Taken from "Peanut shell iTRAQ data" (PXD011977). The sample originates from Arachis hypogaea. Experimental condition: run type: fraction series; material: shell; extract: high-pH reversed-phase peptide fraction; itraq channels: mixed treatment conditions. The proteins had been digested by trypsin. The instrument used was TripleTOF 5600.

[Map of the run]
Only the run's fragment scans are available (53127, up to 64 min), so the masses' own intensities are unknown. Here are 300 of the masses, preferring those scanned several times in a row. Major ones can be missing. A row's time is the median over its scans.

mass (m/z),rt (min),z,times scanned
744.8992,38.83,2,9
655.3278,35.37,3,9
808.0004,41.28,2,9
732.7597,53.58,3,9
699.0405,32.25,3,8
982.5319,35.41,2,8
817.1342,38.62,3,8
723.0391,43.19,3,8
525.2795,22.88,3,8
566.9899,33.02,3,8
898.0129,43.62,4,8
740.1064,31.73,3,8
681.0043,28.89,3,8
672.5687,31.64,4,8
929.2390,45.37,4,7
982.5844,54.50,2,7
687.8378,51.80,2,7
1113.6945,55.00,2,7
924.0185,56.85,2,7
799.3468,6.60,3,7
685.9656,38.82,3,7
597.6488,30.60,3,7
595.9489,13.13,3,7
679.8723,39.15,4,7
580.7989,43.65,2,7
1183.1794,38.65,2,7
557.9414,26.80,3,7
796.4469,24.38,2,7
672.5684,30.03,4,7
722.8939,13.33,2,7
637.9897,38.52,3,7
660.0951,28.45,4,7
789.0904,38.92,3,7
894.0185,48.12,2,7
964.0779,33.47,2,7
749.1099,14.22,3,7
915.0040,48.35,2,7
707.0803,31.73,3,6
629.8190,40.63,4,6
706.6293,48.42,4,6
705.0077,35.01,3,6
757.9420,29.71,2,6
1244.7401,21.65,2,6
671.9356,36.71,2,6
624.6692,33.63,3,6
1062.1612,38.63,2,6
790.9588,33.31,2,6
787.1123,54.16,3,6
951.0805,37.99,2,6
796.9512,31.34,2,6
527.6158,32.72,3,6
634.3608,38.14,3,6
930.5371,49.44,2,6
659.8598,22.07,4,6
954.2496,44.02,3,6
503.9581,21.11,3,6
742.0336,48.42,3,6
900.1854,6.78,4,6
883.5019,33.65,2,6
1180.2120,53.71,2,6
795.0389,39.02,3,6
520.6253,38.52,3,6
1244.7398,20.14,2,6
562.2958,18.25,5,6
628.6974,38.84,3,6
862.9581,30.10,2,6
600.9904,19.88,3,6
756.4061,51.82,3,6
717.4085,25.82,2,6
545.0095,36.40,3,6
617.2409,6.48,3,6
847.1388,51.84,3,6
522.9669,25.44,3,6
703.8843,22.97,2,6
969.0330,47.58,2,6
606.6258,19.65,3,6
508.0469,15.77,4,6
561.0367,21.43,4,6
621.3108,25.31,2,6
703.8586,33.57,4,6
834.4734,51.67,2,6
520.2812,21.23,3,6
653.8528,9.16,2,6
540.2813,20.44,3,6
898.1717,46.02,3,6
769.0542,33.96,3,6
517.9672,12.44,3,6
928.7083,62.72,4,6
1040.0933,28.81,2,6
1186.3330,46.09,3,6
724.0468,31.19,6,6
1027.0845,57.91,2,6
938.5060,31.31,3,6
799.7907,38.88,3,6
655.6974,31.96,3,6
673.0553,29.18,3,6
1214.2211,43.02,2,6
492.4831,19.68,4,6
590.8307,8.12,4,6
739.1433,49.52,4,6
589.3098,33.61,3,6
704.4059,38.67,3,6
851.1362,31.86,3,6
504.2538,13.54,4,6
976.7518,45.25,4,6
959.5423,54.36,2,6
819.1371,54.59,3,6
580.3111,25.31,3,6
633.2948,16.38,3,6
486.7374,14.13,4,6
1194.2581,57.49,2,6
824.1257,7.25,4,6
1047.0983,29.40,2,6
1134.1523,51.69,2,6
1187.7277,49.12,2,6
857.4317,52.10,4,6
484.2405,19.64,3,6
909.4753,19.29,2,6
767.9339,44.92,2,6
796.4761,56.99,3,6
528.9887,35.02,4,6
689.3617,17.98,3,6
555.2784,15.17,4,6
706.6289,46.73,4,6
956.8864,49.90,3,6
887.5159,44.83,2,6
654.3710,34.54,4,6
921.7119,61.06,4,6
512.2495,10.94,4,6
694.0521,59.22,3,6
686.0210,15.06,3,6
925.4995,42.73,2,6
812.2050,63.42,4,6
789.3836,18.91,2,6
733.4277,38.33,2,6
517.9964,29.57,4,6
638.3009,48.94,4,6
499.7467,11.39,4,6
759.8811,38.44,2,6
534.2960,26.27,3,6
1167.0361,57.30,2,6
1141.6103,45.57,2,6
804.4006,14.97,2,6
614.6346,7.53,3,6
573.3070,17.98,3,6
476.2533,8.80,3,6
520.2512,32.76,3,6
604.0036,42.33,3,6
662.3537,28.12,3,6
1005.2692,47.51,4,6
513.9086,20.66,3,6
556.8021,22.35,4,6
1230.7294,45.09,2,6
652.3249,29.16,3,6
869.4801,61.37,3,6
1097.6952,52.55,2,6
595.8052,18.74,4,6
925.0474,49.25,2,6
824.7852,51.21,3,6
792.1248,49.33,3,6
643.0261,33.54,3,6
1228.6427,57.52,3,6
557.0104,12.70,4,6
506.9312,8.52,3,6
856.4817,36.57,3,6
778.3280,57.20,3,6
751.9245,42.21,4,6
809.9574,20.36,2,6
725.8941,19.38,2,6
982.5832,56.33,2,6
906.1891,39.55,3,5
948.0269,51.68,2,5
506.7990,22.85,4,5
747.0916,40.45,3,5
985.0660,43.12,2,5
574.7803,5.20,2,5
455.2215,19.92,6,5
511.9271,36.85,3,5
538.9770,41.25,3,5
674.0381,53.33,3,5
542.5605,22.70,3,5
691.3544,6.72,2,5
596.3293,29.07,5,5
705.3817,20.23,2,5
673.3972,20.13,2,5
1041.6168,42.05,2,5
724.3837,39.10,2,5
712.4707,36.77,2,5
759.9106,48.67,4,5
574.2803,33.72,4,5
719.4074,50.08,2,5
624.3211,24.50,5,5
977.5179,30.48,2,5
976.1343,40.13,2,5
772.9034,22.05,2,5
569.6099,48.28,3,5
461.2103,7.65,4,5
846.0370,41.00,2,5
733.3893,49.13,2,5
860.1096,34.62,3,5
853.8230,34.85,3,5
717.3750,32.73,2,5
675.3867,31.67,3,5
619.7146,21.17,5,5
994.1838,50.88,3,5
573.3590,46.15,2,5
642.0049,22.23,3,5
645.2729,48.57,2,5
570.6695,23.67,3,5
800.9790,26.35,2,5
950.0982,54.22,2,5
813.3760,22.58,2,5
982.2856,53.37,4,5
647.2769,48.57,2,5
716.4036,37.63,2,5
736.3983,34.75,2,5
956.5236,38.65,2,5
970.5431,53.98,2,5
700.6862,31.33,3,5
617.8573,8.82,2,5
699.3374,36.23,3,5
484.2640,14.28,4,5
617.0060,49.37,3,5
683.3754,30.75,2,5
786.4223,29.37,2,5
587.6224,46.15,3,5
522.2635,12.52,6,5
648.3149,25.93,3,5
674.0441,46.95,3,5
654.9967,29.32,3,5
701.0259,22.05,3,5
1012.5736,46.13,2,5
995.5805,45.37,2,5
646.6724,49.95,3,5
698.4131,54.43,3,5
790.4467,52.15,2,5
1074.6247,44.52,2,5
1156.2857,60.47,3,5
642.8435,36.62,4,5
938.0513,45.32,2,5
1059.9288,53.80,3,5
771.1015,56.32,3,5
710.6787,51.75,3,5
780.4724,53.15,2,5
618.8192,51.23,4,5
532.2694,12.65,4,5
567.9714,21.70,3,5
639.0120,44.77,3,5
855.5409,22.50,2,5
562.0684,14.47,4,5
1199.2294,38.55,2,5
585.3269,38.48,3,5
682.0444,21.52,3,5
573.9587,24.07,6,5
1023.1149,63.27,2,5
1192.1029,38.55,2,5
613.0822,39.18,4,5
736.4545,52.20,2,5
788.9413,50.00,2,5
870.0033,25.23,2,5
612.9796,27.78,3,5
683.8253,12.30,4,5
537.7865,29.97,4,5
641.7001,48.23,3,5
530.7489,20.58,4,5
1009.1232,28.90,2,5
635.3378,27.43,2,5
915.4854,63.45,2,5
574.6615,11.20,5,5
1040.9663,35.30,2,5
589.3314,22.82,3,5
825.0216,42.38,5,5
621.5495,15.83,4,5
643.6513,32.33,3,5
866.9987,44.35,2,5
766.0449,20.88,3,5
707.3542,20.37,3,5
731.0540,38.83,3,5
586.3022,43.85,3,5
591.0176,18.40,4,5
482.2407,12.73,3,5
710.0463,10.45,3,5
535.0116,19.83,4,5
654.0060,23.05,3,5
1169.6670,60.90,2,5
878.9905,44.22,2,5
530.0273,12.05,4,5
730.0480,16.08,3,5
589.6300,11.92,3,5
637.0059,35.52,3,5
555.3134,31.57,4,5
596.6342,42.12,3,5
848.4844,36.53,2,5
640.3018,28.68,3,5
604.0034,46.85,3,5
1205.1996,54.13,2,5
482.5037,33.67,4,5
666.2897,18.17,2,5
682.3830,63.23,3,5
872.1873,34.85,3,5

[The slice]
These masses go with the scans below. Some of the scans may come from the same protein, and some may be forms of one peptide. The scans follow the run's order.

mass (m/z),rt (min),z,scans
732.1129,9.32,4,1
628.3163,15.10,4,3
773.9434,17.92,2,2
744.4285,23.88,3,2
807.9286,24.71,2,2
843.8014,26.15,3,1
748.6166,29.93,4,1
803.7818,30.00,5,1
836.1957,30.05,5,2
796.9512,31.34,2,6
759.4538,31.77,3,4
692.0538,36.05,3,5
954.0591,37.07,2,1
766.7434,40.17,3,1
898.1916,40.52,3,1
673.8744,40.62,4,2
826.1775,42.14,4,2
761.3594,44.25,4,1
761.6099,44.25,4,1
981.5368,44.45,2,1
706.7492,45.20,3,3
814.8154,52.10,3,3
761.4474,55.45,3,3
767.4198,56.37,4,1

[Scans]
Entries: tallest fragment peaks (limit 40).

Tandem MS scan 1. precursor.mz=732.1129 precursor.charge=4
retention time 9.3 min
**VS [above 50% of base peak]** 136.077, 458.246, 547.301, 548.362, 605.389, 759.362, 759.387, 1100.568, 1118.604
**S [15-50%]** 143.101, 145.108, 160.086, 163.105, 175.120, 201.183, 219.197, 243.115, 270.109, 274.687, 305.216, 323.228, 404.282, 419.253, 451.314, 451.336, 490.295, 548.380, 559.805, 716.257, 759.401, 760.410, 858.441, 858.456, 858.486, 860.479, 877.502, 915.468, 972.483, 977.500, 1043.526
Possible sequences:
1. (+304.21)-GGAGPDVGGAGAGDDDYAPSGGSGAGPK(+304.21)	90%
Assigned peaks: Y immonium 136.077; y2++ 274.687; b2 419.253; y1 451.314; b3 490.295; b4 547.301; y2 548.362; y10++ 559.805; y3 605.389; b6 759.387; b7 858.456; y7-NH3 860.479; y7 877.502; b8 915.468; b9 972.483; b10 1043.526; b11 1100.568; y10 1118.604

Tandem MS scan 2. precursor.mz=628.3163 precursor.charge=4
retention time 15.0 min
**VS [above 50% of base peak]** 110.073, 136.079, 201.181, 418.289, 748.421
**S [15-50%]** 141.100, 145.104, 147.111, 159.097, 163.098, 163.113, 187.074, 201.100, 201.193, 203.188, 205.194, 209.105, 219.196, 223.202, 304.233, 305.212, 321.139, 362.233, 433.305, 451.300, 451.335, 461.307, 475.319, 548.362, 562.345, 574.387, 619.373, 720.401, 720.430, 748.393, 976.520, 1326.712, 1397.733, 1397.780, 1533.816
Possible sequences:
1. (+304.21)-LGSGEPMHAESGYWRPK(+304.21)	99%
Assigned peaks: H immonium 110.073; intact tag 305.212; b1 418.289; y1-H2O 433.305; b2 475.319; y2 548.362; b3 562.345; b4 619.373; b5 748.421; b7 976.520; y8 1326.712; y9 1397.733

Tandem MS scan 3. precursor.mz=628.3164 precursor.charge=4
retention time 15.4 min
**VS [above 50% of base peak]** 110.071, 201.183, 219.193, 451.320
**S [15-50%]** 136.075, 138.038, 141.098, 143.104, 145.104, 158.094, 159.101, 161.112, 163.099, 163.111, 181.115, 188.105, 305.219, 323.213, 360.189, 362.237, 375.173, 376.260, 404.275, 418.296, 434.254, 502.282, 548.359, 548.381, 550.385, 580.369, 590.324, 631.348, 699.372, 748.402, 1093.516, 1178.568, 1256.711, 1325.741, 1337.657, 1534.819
Possible sequences:
1. (+304.21)-LGSGEPMHAESGYWRPK(+304.21)	90%
Assigned peaks: H immonium 110.071; Y immonium 136.075; b1 418.296; y1 451.320; y2 548.381; y7-H2O++ 590.324; y9++ 699.372; b5 748.402; y10 1534.819

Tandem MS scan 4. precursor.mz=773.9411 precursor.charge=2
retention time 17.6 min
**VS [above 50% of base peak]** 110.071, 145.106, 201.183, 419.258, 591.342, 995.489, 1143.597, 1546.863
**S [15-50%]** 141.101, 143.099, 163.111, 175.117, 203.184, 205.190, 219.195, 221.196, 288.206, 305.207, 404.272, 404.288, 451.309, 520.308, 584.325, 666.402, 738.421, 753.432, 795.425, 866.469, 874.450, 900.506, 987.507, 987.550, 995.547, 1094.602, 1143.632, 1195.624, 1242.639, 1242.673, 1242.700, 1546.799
Possible sequences:
1. (+304.21)-VGVLTGNQGEIR	90%
Assigned peaks: y1 175.117; y2 288.206; b1 404.288; y5-H2O 584.325; y8 874.450; y9 987.507; y11 1143.597; b10-NH3 1242.673
Probably co-isolated: (+304.21)-NTAFGAEVTHSFSTNK(+304.21) (3+, m/z 773.74): b3 591.342; b5 795.425; b6 866.469; y5 900.506; b9 1195.624

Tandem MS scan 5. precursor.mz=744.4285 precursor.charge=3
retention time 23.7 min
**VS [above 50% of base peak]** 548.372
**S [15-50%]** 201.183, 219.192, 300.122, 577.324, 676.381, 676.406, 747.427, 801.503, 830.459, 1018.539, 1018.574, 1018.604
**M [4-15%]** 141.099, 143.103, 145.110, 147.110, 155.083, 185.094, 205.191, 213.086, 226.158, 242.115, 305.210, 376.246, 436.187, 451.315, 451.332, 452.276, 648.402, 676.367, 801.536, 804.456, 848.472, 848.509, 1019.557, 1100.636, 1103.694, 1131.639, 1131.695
Possible sequences:
1. (+304.21)-AGSGVATLGLPDSPGVPK(+304.21)	99%
Assigned peaks: int. PD 213.086; y1++ 226.158; intact tag 305.210; b1 376.246; y1 451.315; y2 548.372; b4 577.324; b5 676.381; b6 747.427; y5 801.503; b7-H2O 830.459; b7 848.472; b9 1018.574; y8 1100.636; b10 1131.639

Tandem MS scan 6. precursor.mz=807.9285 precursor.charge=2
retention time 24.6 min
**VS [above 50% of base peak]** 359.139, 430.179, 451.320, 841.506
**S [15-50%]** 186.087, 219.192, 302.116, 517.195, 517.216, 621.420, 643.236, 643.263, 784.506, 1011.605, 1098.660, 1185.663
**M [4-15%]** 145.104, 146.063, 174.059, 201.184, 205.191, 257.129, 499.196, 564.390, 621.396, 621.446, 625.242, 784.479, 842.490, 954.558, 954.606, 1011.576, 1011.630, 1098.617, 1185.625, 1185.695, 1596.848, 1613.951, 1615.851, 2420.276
Possible sequences:
1. (+42.01)-MQGASSGIGYGLK(+304.21)	99%
Assigned peaks: a1 146.063; b1 174.059; int. QG 186.087; b2 302.116; b3 359.139; b4 430.179; y1 451.320; b5-H2O 499.196; b5 517.216; y3 621.420; b7-H2O 643.263; y4 784.479; y5 841.506; y6 954.606; y7 1011.605; y8 1098.660; y9 1185.663

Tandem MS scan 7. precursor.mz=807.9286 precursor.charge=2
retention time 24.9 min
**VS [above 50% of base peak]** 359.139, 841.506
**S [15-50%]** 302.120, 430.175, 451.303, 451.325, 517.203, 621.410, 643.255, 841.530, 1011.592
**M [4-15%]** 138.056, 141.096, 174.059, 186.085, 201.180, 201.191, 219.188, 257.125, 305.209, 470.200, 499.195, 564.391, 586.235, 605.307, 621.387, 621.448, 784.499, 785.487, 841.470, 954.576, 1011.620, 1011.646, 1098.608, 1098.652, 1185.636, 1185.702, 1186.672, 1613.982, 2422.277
Same precursor as scan 6 and at about the same time. The peaks in common include scan 6's b2, b3, b4, b5, y1, y5, y7 and y8.
Possible sequences:
1. (+42.01)-MQGASSGIGYGLK(+304.21)	99%
Assigned peaks: b1 174.059; int. QGA 257.125; b2 302.120; b3 359.139; b4 430.175; y1 451.325; b5-H2O 499.195; b5 517.203; y2 564.391; b6-H2O 586.235; b7-H2O 643.255; y4 784.499; y5 841.506; y6 954.576; y7 1011.620; y8 1098.652

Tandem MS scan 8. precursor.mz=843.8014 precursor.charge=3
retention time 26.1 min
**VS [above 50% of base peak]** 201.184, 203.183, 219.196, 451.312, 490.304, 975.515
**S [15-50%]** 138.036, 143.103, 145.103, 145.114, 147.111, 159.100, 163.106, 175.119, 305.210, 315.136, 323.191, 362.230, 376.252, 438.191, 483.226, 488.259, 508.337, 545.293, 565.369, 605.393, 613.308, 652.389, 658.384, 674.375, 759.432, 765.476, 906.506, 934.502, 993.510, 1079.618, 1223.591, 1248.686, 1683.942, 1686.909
Possible sequences:
1. (+304.21)-GQPATFSIAATTGQELSGGK(+304.21)	99%
Assigned peaks: intact tag 305.210; b1 362.230; y1 451.312; y2 508.337; y3 565.369; y4 652.389; b4 658.384; b5 759.432; y5 765.476; b6 906.506; b7-H2O 975.515; y8 1079.618; b10 1248.686

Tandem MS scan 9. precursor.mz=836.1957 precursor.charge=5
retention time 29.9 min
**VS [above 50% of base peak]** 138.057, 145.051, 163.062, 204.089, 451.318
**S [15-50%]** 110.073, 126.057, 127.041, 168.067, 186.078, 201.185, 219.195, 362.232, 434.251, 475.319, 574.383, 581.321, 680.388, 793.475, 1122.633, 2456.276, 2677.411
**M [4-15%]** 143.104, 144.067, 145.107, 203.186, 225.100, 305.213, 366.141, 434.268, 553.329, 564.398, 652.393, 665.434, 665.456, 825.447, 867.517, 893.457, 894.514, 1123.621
Possible sequences:
1. (+304.21)-EFVLTLDHSNFSDTIK(+304.21) with an N-glycan of about 1703 Da, composition not settled	90%
Assigned peaks: H immonium 110.073; HexNAc fragment oxonium 138.057; HexNAc fragment oxonium 144.067; HexNAc-2H2O oxonium 168.067; HexNAc-H2O oxonium 186.078; HexNAc oxonium 204.089; int. HS 225.100; intact tag 305.213; HexHexNAc oxonium 366.141; b1 434.251; y1 451.318; a2 553.329; y2 564.398; b2 581.321; a3 652.393; y3 665.456; b3 680.388; b4 793.475; Y0+++ 825.447; y5 867.517; b5 894.514; b7 1122.633; Y1 2677.411

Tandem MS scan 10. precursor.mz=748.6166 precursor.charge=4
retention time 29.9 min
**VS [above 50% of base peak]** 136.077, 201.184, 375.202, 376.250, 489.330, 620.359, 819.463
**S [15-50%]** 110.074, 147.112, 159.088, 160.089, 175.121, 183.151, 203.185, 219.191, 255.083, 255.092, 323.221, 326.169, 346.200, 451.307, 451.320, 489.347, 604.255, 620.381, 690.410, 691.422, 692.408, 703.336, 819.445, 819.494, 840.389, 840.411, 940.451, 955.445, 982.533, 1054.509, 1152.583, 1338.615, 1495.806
Possible sequences:
1. (+304.21)-AIMAQYMPLDSQGEVVNHVNDERA	90%
Assigned peaks: H immonium 110.074; Y immonium 136.077; int. PLD 326.169; y3 375.202; b1 376.250; b2 489.330; b3 620.381; b4 691.422; y6 703.336; b5 819.463; y7 840.389; b6 982.533; y10 1152.583; y12 1338.615

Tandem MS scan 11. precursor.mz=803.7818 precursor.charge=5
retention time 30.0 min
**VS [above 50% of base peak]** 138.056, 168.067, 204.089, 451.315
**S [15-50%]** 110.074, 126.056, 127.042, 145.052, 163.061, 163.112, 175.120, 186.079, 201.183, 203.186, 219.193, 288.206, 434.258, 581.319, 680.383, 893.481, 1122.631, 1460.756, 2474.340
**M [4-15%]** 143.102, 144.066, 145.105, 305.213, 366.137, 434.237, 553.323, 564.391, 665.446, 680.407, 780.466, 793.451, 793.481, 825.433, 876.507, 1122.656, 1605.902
Possible sequences: no reliable match

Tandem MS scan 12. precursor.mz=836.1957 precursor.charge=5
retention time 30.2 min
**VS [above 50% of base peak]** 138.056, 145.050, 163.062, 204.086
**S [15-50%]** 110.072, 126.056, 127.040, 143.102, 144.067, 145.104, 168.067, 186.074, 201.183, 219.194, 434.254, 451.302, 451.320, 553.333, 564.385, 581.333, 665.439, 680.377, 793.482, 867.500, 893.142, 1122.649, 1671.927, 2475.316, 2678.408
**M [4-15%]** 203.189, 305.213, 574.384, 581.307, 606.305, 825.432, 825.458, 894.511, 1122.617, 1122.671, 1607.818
Possible sequences:
1. (+304.21)-EFVLTLDHSNFSDTIK(+304.21) plus an N-glycan near 1703 Da; its composition is open	90%
Assigned peaks: H immonium 110.072; HexNAc fragment oxonium 138.056; HexNAc fragment oxonium 144.067; HexNAc-2H2O oxonium 168.067; HexNAc-H2O oxonium 186.074; HexNAc oxonium 204.086; intact tag 305.213; b1 434.254; y1 451.320; a2 553.333; b2 581.333; y3 665.439; b4 793.482; Y0+++ 825.458; y5 867.500; Y1+++ 893.142; b5 894.511; b7 1122.649; b11 1607.818

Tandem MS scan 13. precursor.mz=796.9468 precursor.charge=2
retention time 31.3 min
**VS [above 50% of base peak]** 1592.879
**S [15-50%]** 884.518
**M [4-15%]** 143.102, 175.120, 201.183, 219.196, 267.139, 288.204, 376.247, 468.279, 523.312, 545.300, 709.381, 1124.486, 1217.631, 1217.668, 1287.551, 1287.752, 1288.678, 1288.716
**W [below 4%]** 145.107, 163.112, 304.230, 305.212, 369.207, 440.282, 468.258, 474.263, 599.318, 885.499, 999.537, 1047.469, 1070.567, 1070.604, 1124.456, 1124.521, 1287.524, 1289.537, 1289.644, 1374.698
Possible sequences:
1. (+304.21)-AFADSPIIGEIR	99%
Assigned peaks: y1 175.120; y2 288.204; intact tag 305.212; b1 376.247; y4 474.263; b2 523.312; b4 709.381; y8 884.518; y9 999.537; y10 1070.567; y11 1217.668; p 1592.879

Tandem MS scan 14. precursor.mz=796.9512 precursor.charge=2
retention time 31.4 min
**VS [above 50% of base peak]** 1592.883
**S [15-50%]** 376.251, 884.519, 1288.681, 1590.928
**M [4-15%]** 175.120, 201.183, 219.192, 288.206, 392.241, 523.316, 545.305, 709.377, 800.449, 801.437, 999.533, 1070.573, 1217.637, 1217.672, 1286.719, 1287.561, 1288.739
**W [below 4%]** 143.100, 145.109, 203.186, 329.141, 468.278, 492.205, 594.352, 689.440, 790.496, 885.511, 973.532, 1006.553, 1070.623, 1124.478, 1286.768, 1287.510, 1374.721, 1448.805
The same precursor as scan 13 and at about the same time. The peaks in common include that scan's b1, b2, b4, y1, y2, y8, y9 and y10.
Possible sequences:
1. (+304.21)-AFADSPIIGEIR	99%
Assigned peaks: y1 175.120; y2 288.206; b1 376.251; b2 523.316; b3 594.352; b4 709.377; y8 884.519; y9 999.533; b7 1006.553; y10 1070.573; y11 1217.637; p 1592.883

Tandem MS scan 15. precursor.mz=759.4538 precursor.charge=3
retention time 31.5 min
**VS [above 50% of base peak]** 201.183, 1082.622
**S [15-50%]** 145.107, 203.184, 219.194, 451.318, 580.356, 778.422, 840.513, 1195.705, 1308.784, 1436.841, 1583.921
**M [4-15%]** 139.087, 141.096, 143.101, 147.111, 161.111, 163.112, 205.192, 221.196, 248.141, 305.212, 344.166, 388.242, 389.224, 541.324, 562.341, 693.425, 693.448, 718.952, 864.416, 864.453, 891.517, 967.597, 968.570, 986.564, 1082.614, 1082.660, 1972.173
Possible sequences:
1. (+304.21)-TK(+304.21)EDIIQFIEK(+304.21)	99%
Assigned peaks: intact tag 305.212; y1 451.318; y6++ 541.324; y2-H2O 562.341; y2 580.356; y3 693.448; y4 840.513; b3 967.597; y5 968.570; b4 1082.622; b5 1195.705; b6 1308.784; b7 1436.841; b8 1583.921

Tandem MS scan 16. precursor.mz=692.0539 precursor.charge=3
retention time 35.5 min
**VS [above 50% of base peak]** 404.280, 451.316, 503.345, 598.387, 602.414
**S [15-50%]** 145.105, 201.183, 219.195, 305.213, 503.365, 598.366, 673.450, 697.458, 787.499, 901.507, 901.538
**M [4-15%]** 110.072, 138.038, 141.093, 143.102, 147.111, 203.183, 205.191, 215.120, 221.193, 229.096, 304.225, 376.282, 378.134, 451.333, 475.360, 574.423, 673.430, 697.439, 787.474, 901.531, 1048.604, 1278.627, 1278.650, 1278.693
Possible sequences:
1. (+304.21)-VVVANNFDDVVFK(+304.21)	99%
Assigned peaks: intact tag 305.213; a1 376.282; b1 404.280; y1 451.316; a2 475.360; b2 503.345; a3 574.423; y2 598.387; b3 602.414; b4 673.450; y3 697.458; b5 787.499; b6 901.538; b7 1048.604; b9 1278.650

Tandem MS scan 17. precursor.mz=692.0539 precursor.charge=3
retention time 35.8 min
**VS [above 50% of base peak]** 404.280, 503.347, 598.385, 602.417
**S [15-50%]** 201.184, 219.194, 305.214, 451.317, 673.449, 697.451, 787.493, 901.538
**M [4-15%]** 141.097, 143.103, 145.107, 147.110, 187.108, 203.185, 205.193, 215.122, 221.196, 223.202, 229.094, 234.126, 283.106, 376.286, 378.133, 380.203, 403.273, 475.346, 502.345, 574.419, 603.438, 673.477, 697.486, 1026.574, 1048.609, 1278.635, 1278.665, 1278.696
The same precursor as scan 16 and at about the same time. Shared peaks include that scan's b4, b5, b6, b7, b9, y1, y2 and y3.
Possible sequences:
1. (+304.21)-VVVANNFDDVVFK(+304.21)	99%
Assigned peaks: int. NN 229.094; intact tag 305.214; a1 376.286; b1 404.280; y1 451.317; b2 503.347; a3 574.419; y2 598.385; b3 602.417; b4 673.449; y3 697.451; b5 787.493; b6 901.538; y6 1026.574; b7 1048.609; b9 1278.665

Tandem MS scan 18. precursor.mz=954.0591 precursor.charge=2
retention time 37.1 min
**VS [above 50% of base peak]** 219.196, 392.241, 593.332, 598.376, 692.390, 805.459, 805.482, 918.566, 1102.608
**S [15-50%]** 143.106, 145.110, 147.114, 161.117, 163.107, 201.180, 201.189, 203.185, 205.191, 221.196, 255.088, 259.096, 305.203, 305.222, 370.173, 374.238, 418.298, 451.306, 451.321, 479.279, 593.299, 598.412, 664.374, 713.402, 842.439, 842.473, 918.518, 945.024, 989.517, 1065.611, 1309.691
Possible sequences:
1. (+304.21)-SSNVLIFEDFK(+304.21)	99%
Assigned peaks: b1 392.241; y1 451.321; b2 479.279; y2 598.376; b4 692.390; y3 713.402; b5 805.482; b6 918.566; p-H2O++ 945.024; y5 989.517; b7 1065.611; y6 1102.608; b9 1309.691

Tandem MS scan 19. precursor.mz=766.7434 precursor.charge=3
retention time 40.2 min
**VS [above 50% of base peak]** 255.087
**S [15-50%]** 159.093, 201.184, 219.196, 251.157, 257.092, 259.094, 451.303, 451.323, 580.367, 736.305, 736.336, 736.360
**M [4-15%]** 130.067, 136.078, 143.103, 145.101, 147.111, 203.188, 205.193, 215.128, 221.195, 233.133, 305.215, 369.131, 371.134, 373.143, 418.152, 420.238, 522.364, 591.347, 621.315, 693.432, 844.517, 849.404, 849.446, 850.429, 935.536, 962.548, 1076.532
Possible sequences:
1. (+304.21)-DSNDILNSWAANLEK(+304.21)	99%
Assigned peaks: W immonium 159.093; b1 420.238; y1 451.323; y2 580.367; b3 621.315; y3 693.432; b4 736.336; b7 1076.532

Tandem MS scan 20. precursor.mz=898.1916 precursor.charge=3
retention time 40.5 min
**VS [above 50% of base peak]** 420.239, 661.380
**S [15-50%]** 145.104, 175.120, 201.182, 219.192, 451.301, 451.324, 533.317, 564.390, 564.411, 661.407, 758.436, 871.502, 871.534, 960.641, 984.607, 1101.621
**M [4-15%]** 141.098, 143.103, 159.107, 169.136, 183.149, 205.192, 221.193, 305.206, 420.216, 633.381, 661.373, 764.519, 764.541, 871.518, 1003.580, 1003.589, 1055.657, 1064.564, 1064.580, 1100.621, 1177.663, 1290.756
Possible sequences:
1. (+304.21)-DIQPLIASSSVSDDPVSILK(+304.21)	99%
Assigned peaks: b1 420.239; y1 451.324; b2 533.317; y2 564.411; a3 633.381; b3 661.380; b4 758.436; y4 764.519; b5 871.518; y6 960.641; b6 984.607; b7 1055.657

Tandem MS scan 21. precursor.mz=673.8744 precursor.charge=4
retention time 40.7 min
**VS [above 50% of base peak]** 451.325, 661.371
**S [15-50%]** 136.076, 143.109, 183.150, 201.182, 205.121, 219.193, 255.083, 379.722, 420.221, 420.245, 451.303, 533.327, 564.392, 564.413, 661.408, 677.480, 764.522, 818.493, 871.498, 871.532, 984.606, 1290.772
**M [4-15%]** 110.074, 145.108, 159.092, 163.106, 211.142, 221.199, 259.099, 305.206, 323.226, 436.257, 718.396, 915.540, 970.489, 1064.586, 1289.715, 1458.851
Same neutral mass as scan 20, in a different charge state and at about the same time. Recurring here: scan 20's b1, b2, b3, b5, b6, y1 and y4.
Possible sequences:
1. (+304.21)-DIQPLIASSSVSDDPVSILK(+304.21)	90%
Assigned peaks: b1 420.245; y1 451.325; b2 533.327; y2 564.392; b3 661.371; y3 677.480; y4 764.522; b5 871.532; b6 984.606

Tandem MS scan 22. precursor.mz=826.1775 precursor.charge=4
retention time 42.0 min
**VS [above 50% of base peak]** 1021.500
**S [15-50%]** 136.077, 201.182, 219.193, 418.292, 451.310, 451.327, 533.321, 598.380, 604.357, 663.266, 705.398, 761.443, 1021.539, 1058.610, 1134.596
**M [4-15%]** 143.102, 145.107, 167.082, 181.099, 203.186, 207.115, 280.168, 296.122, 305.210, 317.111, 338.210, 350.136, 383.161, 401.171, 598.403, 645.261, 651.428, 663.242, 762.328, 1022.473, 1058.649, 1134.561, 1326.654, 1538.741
Possible sequences:
1. (+304.21)-LDATSNDIPSESFDVQGYPTVYFK(+304.21)	90%
Assigned peaks: Y immonium 136.077; intact tag 305.210; b1 418.292; y1 451.310; b2 533.321; y2 598.380; b3 604.357; b4 705.398; y3 761.443; b7 1021.500; y6 1058.610; b8 1134.596

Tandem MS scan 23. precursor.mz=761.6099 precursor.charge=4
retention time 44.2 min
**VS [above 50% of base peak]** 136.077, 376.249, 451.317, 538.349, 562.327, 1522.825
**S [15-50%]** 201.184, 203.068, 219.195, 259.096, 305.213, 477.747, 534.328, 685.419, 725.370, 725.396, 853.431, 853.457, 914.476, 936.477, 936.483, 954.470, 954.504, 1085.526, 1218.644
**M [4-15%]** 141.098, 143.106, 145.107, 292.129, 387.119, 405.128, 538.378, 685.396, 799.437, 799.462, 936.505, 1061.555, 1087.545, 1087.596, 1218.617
Possible sequences:
1. (+304.21)-AWYQTMVSDSDYTEFDNFSK(+304.21) isolated at M+1	99%
Assigned peaks: Y immonium 136.077; int. SD 203.068; int. YQ 292.129; intact tag 305.213; b1 376.249; int. SDSD 405.128; y1 451.317; a2 534.328; y2 538.349; b2 562.327; y3 685.419; b3 725.396; y4 799.462; b4 853.457; y5 914.476; b5-H2O 936.483; b5 954.504; y6 1061.555; b6 1085.526

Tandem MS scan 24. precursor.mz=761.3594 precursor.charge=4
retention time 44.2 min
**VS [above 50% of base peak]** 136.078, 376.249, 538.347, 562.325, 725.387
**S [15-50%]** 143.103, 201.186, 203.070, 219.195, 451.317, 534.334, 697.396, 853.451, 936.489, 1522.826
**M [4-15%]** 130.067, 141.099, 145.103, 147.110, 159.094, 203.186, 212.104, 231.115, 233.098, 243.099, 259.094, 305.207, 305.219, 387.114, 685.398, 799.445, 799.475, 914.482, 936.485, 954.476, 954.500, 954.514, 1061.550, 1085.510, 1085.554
Possible sequences:
1. (+304.21)-AWYQTMVSDSDYTEFDNFSK(+304.21)	99%
Assigned peaks: Y immonium 136.078; W immonium 159.094; int. MV 231.115; b1 376.249; y1 451.317; a2 534.334; y2 538.347; b2 562.325; a3 697.396; b3 725.387; y4 799.475; b4 853.451; y5 914.482; b5-H2O 936.489; b5 954.500; y6 1061.550; b6 1085.554

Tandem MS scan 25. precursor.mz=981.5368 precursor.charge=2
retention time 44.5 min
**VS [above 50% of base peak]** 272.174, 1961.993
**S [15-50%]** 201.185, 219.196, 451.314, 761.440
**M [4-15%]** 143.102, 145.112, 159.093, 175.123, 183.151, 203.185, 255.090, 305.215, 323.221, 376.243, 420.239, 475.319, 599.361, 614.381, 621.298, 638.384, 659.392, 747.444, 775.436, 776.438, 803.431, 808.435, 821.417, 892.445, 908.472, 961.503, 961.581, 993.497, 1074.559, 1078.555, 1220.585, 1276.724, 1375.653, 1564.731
Possible sequences:
1. (+304.21)-SNDSLAWAVDVIDPR	65%
Assigned peaks: W immonium 159.093; y2 272.174; intact tag 305.215; y5 599.361; b5-H2O 803.431; b5 821.417; b7 1078.555

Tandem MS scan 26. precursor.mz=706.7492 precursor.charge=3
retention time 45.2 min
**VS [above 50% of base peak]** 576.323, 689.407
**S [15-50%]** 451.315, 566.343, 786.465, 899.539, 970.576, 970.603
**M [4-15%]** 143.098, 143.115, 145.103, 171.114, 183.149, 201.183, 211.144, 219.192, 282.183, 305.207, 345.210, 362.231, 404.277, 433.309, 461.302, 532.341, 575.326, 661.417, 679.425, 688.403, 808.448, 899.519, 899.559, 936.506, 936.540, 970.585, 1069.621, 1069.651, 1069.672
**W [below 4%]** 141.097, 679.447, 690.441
Possible sequences:
1. (+304.21)-GVDIPIAVLGAEIDK(+304.21)	99%
Assigned peaks: int. AV 171.114; int. IP-CO 183.149; int. IP 211.144; b1 362.231; a2 433.309; y1 451.315; b2 461.302; y2 566.343; b3 576.323; y3-H2O 661.417; y3 679.425; b4 689.407; b5 786.465; b6 899.559; y6 936.540; b7 970.585; b8 1069.651

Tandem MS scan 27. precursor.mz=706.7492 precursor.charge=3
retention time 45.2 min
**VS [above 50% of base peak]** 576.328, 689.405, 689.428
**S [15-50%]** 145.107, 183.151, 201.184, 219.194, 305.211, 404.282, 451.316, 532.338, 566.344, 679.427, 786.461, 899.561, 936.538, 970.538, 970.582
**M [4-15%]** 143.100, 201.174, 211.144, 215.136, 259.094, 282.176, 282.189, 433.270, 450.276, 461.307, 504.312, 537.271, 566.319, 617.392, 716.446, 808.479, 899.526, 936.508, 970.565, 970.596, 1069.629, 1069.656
The same precursor as scan 26 and at about the same time. Recurring here: scan 26's b5, b6, b7, b8, y1, y2, y3 and y6.
Possible sequences:
1. (+304.21)-GVDIPIAVLGAEIDK(+304.21)	99%
Assigned peaks: int. IP 211.144; intact tag 305.211; y1 451.316; b2 461.307; y2 566.344; b3 576.328; y3 679.427; b4 689.405; b5 786.461; y4 808.479; b6 899.561; y6 936.538; b7 970.582; b8 1069.656

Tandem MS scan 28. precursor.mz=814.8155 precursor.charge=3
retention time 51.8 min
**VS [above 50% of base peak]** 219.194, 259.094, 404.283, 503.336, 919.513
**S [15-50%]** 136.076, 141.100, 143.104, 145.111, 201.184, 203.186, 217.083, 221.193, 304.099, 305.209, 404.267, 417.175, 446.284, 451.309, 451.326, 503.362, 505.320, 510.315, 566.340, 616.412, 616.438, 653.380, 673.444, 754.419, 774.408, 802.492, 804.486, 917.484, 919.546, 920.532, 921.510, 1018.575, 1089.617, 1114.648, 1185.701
Possible sequences:
1. (+304.21)-VTPVTVNELAGLNTLGISLAR	90%
Assigned peaks: intact tag 305.209; b1 404.283; b2 505.320; b5 802.492; y11 1114.648; y12 1185.701
Probably co-isolated: (+304.21)-VVIGMDVAASEFYTSDK(+304.21) (3+, m/z 814.10): y2 566.340; y4 754.419; b5 804.486; y5 917.484; b6 919.513; b8 1089.617

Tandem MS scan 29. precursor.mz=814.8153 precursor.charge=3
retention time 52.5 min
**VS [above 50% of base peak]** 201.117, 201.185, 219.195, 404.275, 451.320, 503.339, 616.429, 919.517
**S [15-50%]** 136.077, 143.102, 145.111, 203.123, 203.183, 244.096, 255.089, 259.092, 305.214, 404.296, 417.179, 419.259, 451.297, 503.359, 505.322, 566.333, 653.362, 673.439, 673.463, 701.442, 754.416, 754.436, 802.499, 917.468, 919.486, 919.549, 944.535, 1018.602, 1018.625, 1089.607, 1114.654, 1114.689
Same precursor as scan 28. Recurring here: that scan's b1, b2, b5 and y11.
Possible sequences:
1. (+304.21)-VTPVTVNELAGLNTLGISLAR	90%
Assigned peaks: b1 404.275; b2 505.322; b4 701.442; b5 802.499; y9 944.535; y11 1114.654
Probably co-isolated: (+304.21)-VVIGMDVAASEFYTSDK(+304.21) (3+, m/z 814.10): b3 616.429; y4 754.416; b6 919.517; b8 1089.607

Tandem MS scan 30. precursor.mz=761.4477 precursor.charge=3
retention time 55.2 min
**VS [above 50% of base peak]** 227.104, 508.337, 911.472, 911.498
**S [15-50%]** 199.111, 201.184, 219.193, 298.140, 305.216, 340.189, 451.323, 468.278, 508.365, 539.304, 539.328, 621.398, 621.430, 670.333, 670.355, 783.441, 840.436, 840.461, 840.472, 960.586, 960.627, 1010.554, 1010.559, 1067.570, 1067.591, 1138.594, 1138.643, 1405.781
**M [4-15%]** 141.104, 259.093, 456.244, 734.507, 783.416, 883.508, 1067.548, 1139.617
Possible sequences:
1. (+304.21)-YAMLGAVGAIAPEILGK(+304.21)	99%
Assigned peaks: int. PE 227.104; int. APE 298.140; intact tag 305.216; int. PEI 340.189; y1 451.323; b1 468.278; y2 508.337; b2 539.304; y3 621.430; b3 670.355; y4 734.507; b4 783.441; b5 840.461; a6 883.508; b6 911.498; y6 960.586; b7 1010.559; b8 1067.591; b9 1138.643

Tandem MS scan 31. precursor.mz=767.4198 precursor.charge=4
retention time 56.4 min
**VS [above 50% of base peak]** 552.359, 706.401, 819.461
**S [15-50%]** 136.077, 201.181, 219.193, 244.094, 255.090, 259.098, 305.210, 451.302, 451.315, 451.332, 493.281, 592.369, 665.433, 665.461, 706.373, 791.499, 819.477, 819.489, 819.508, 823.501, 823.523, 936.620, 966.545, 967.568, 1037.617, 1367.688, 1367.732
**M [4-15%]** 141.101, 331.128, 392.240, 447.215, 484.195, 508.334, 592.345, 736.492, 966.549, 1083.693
Possible sequences:
1. (+304.21)-STVNLFASNEVAFNNAFISAITK(+304.21)	99%
Assigned peaks: int. SNE 331.128; b1 392.240; y1 451.315; y2 552.359; b3 592.369; y3 665.461; b4 706.401; y4 736.492; a5 791.499; b5 819.489; y5 823.523; y6 936.620; b6 966.549; b7 1037.617; y7 1083.693; b10 1367.732

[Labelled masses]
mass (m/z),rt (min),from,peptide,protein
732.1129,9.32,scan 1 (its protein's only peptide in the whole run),(+304.21)-GGAGPDVGGAGAGDDDYAPSGGSGAGPK(+304.21),Heat shock cognate 70 kDa protein (A0A445CQ19) (rests on one peptide)
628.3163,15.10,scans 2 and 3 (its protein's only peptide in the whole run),(+304.21)-LGSGEPMHAESGYWRPK(+304.21),THAP4-like heme-binding domain-containing protein (A0A444Y1S6) (rests on one peptide)
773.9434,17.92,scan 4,(+304.21)-VGVLTGNQGEIR,Peroxidase (A0A445AUY4)
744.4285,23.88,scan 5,(+304.21)-AGSGVATLGLPDSPGVPK(+304.21),"glutamate-1-semialdehyde 2,1-aminomutase (A0A445E3R9)"
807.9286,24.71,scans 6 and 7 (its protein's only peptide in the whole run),(+42.01)-MQGASSGIGYGLK(+304.21),EIPR1-like beta-propeller domain-containing protein (A0A445ERI0) (rests on one peptide)
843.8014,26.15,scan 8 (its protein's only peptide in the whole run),(+304.21)-GQPATFSIAATTGQELSGGK(+304.21),MD-2-related lipid-recognition domain-containing protein (A0A445E7M7) (rests on one peptide)
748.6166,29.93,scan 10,(+304.21)-AIMAQYMPLDSQGEVVNHVNDERA,EGF-like domain-containing protein (A0A445BF67)
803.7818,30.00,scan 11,no label,-
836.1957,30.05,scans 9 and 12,"(+304.21)-EFVLTLDHSNFSDTIK(+304.21), glycosylated (about 1703 Da of glycan, composition uncertain)",Protein disulfide-isomerase (A0A445C9Y8)
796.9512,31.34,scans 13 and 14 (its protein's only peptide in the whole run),(+304.21)-AFADSPIIGEIR,Uncharacterized protein (A0A445E2J6) (rests on one peptide)
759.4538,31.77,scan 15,(+304.21)-TK(+304.21)EDIIQFIEK(+304.21),Protein disulfide-isomerase (A0A445C9Y8)
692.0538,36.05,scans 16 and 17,(+304.21)-VVVANNFDDVVFK(+304.21),Protein disulfide-isomerase (A0A445C9Y8)
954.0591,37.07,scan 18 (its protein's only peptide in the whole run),(+304.21)-SSNVLIFEDFK(+304.21),non-specific protein-tyrosine kinase (A0A6B9VEA7) (rests on one peptide)
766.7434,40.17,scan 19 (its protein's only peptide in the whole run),(+304.21)-DSNDILNSWAANLEK(+304.21),PCI domain-containing protein (A0A445DSD2) (rests on one peptide)
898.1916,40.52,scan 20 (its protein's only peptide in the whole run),(+304.21)-DIQPLIASSSVSDDPVSILK(+304.21),RNase H type-1 domain-containing protein (A0A445D0R4) (rests on one peptide)
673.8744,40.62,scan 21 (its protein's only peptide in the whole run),(+304.21)-DIQPLIASSSVSDDPVSILK(+304.21),RNase H type-1 domain-containing protein (A0A445D0R4) (rests on one peptide)
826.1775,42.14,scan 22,(+304.21)-LDATSNDIPSESFDVQGYPTVYFK(+304.21),Protein disulfide-isomerase (A0A445C9Y8)
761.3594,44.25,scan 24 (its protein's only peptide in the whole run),(+304.21)-AWYQTMVSDSDYTEFDNFSK(+304.21),Large ribosomal subunit protein uL4 C-terminal domain-containing protein (A0A445AGJ8) (rests on one peptide)
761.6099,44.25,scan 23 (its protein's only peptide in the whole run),(+304.21)-AWYQTMVSDSDYTEFDNFSK(+304.21) isolated at M+1,Large ribosomal subunit protein uL4 C-terminal domain-containing protein (A0A445AGJ8) (rests on one peptide)
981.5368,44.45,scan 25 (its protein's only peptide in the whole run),(+304.21)-SNDSLAWAVDVIDPR (uncertain),"Ribonuclease (A0A445BEB9), if the peptide is right (rests on one peptide)"
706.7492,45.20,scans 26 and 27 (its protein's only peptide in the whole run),(+304.21)-GVDIPIAVLGAEIDK(+304.21),Dienelactone hydrolase domain-containing protein (A0A445ELL1) (rests on one peptide)
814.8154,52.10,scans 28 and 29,(+304.21)-VTPVTVNELAGLNTLGISLAR,Germin-like protein (A0A445CP63)
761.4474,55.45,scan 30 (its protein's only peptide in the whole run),(+304.21)-YAMLGAVGAIAPEILGK(+304.21),"Chlorophyll a-b binding protein, chloroplastic (A0A445C2K4) (rests on one peptide)"
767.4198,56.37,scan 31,(+304.21)-STVNLFASNEVAFNNAFISAITK(+304.21),Peroxidase (A0A445AUY4)

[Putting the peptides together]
- Scans 4 and 31: 2 peptides of Peroxidase (Ahy_B01g055054, A0A445AUY4). These scans cover residues 284-306 and 310-321 of its 328 residues.
- Scans 9, 12, 15, 16, 17 and 22: 4 peptides of Protein disulfide-isomerase (Ahy_A07g033739, A0A445C9Y8). These scans cover residues 34-49, 382-394, 436-459 and 473-483 of its 509 residues.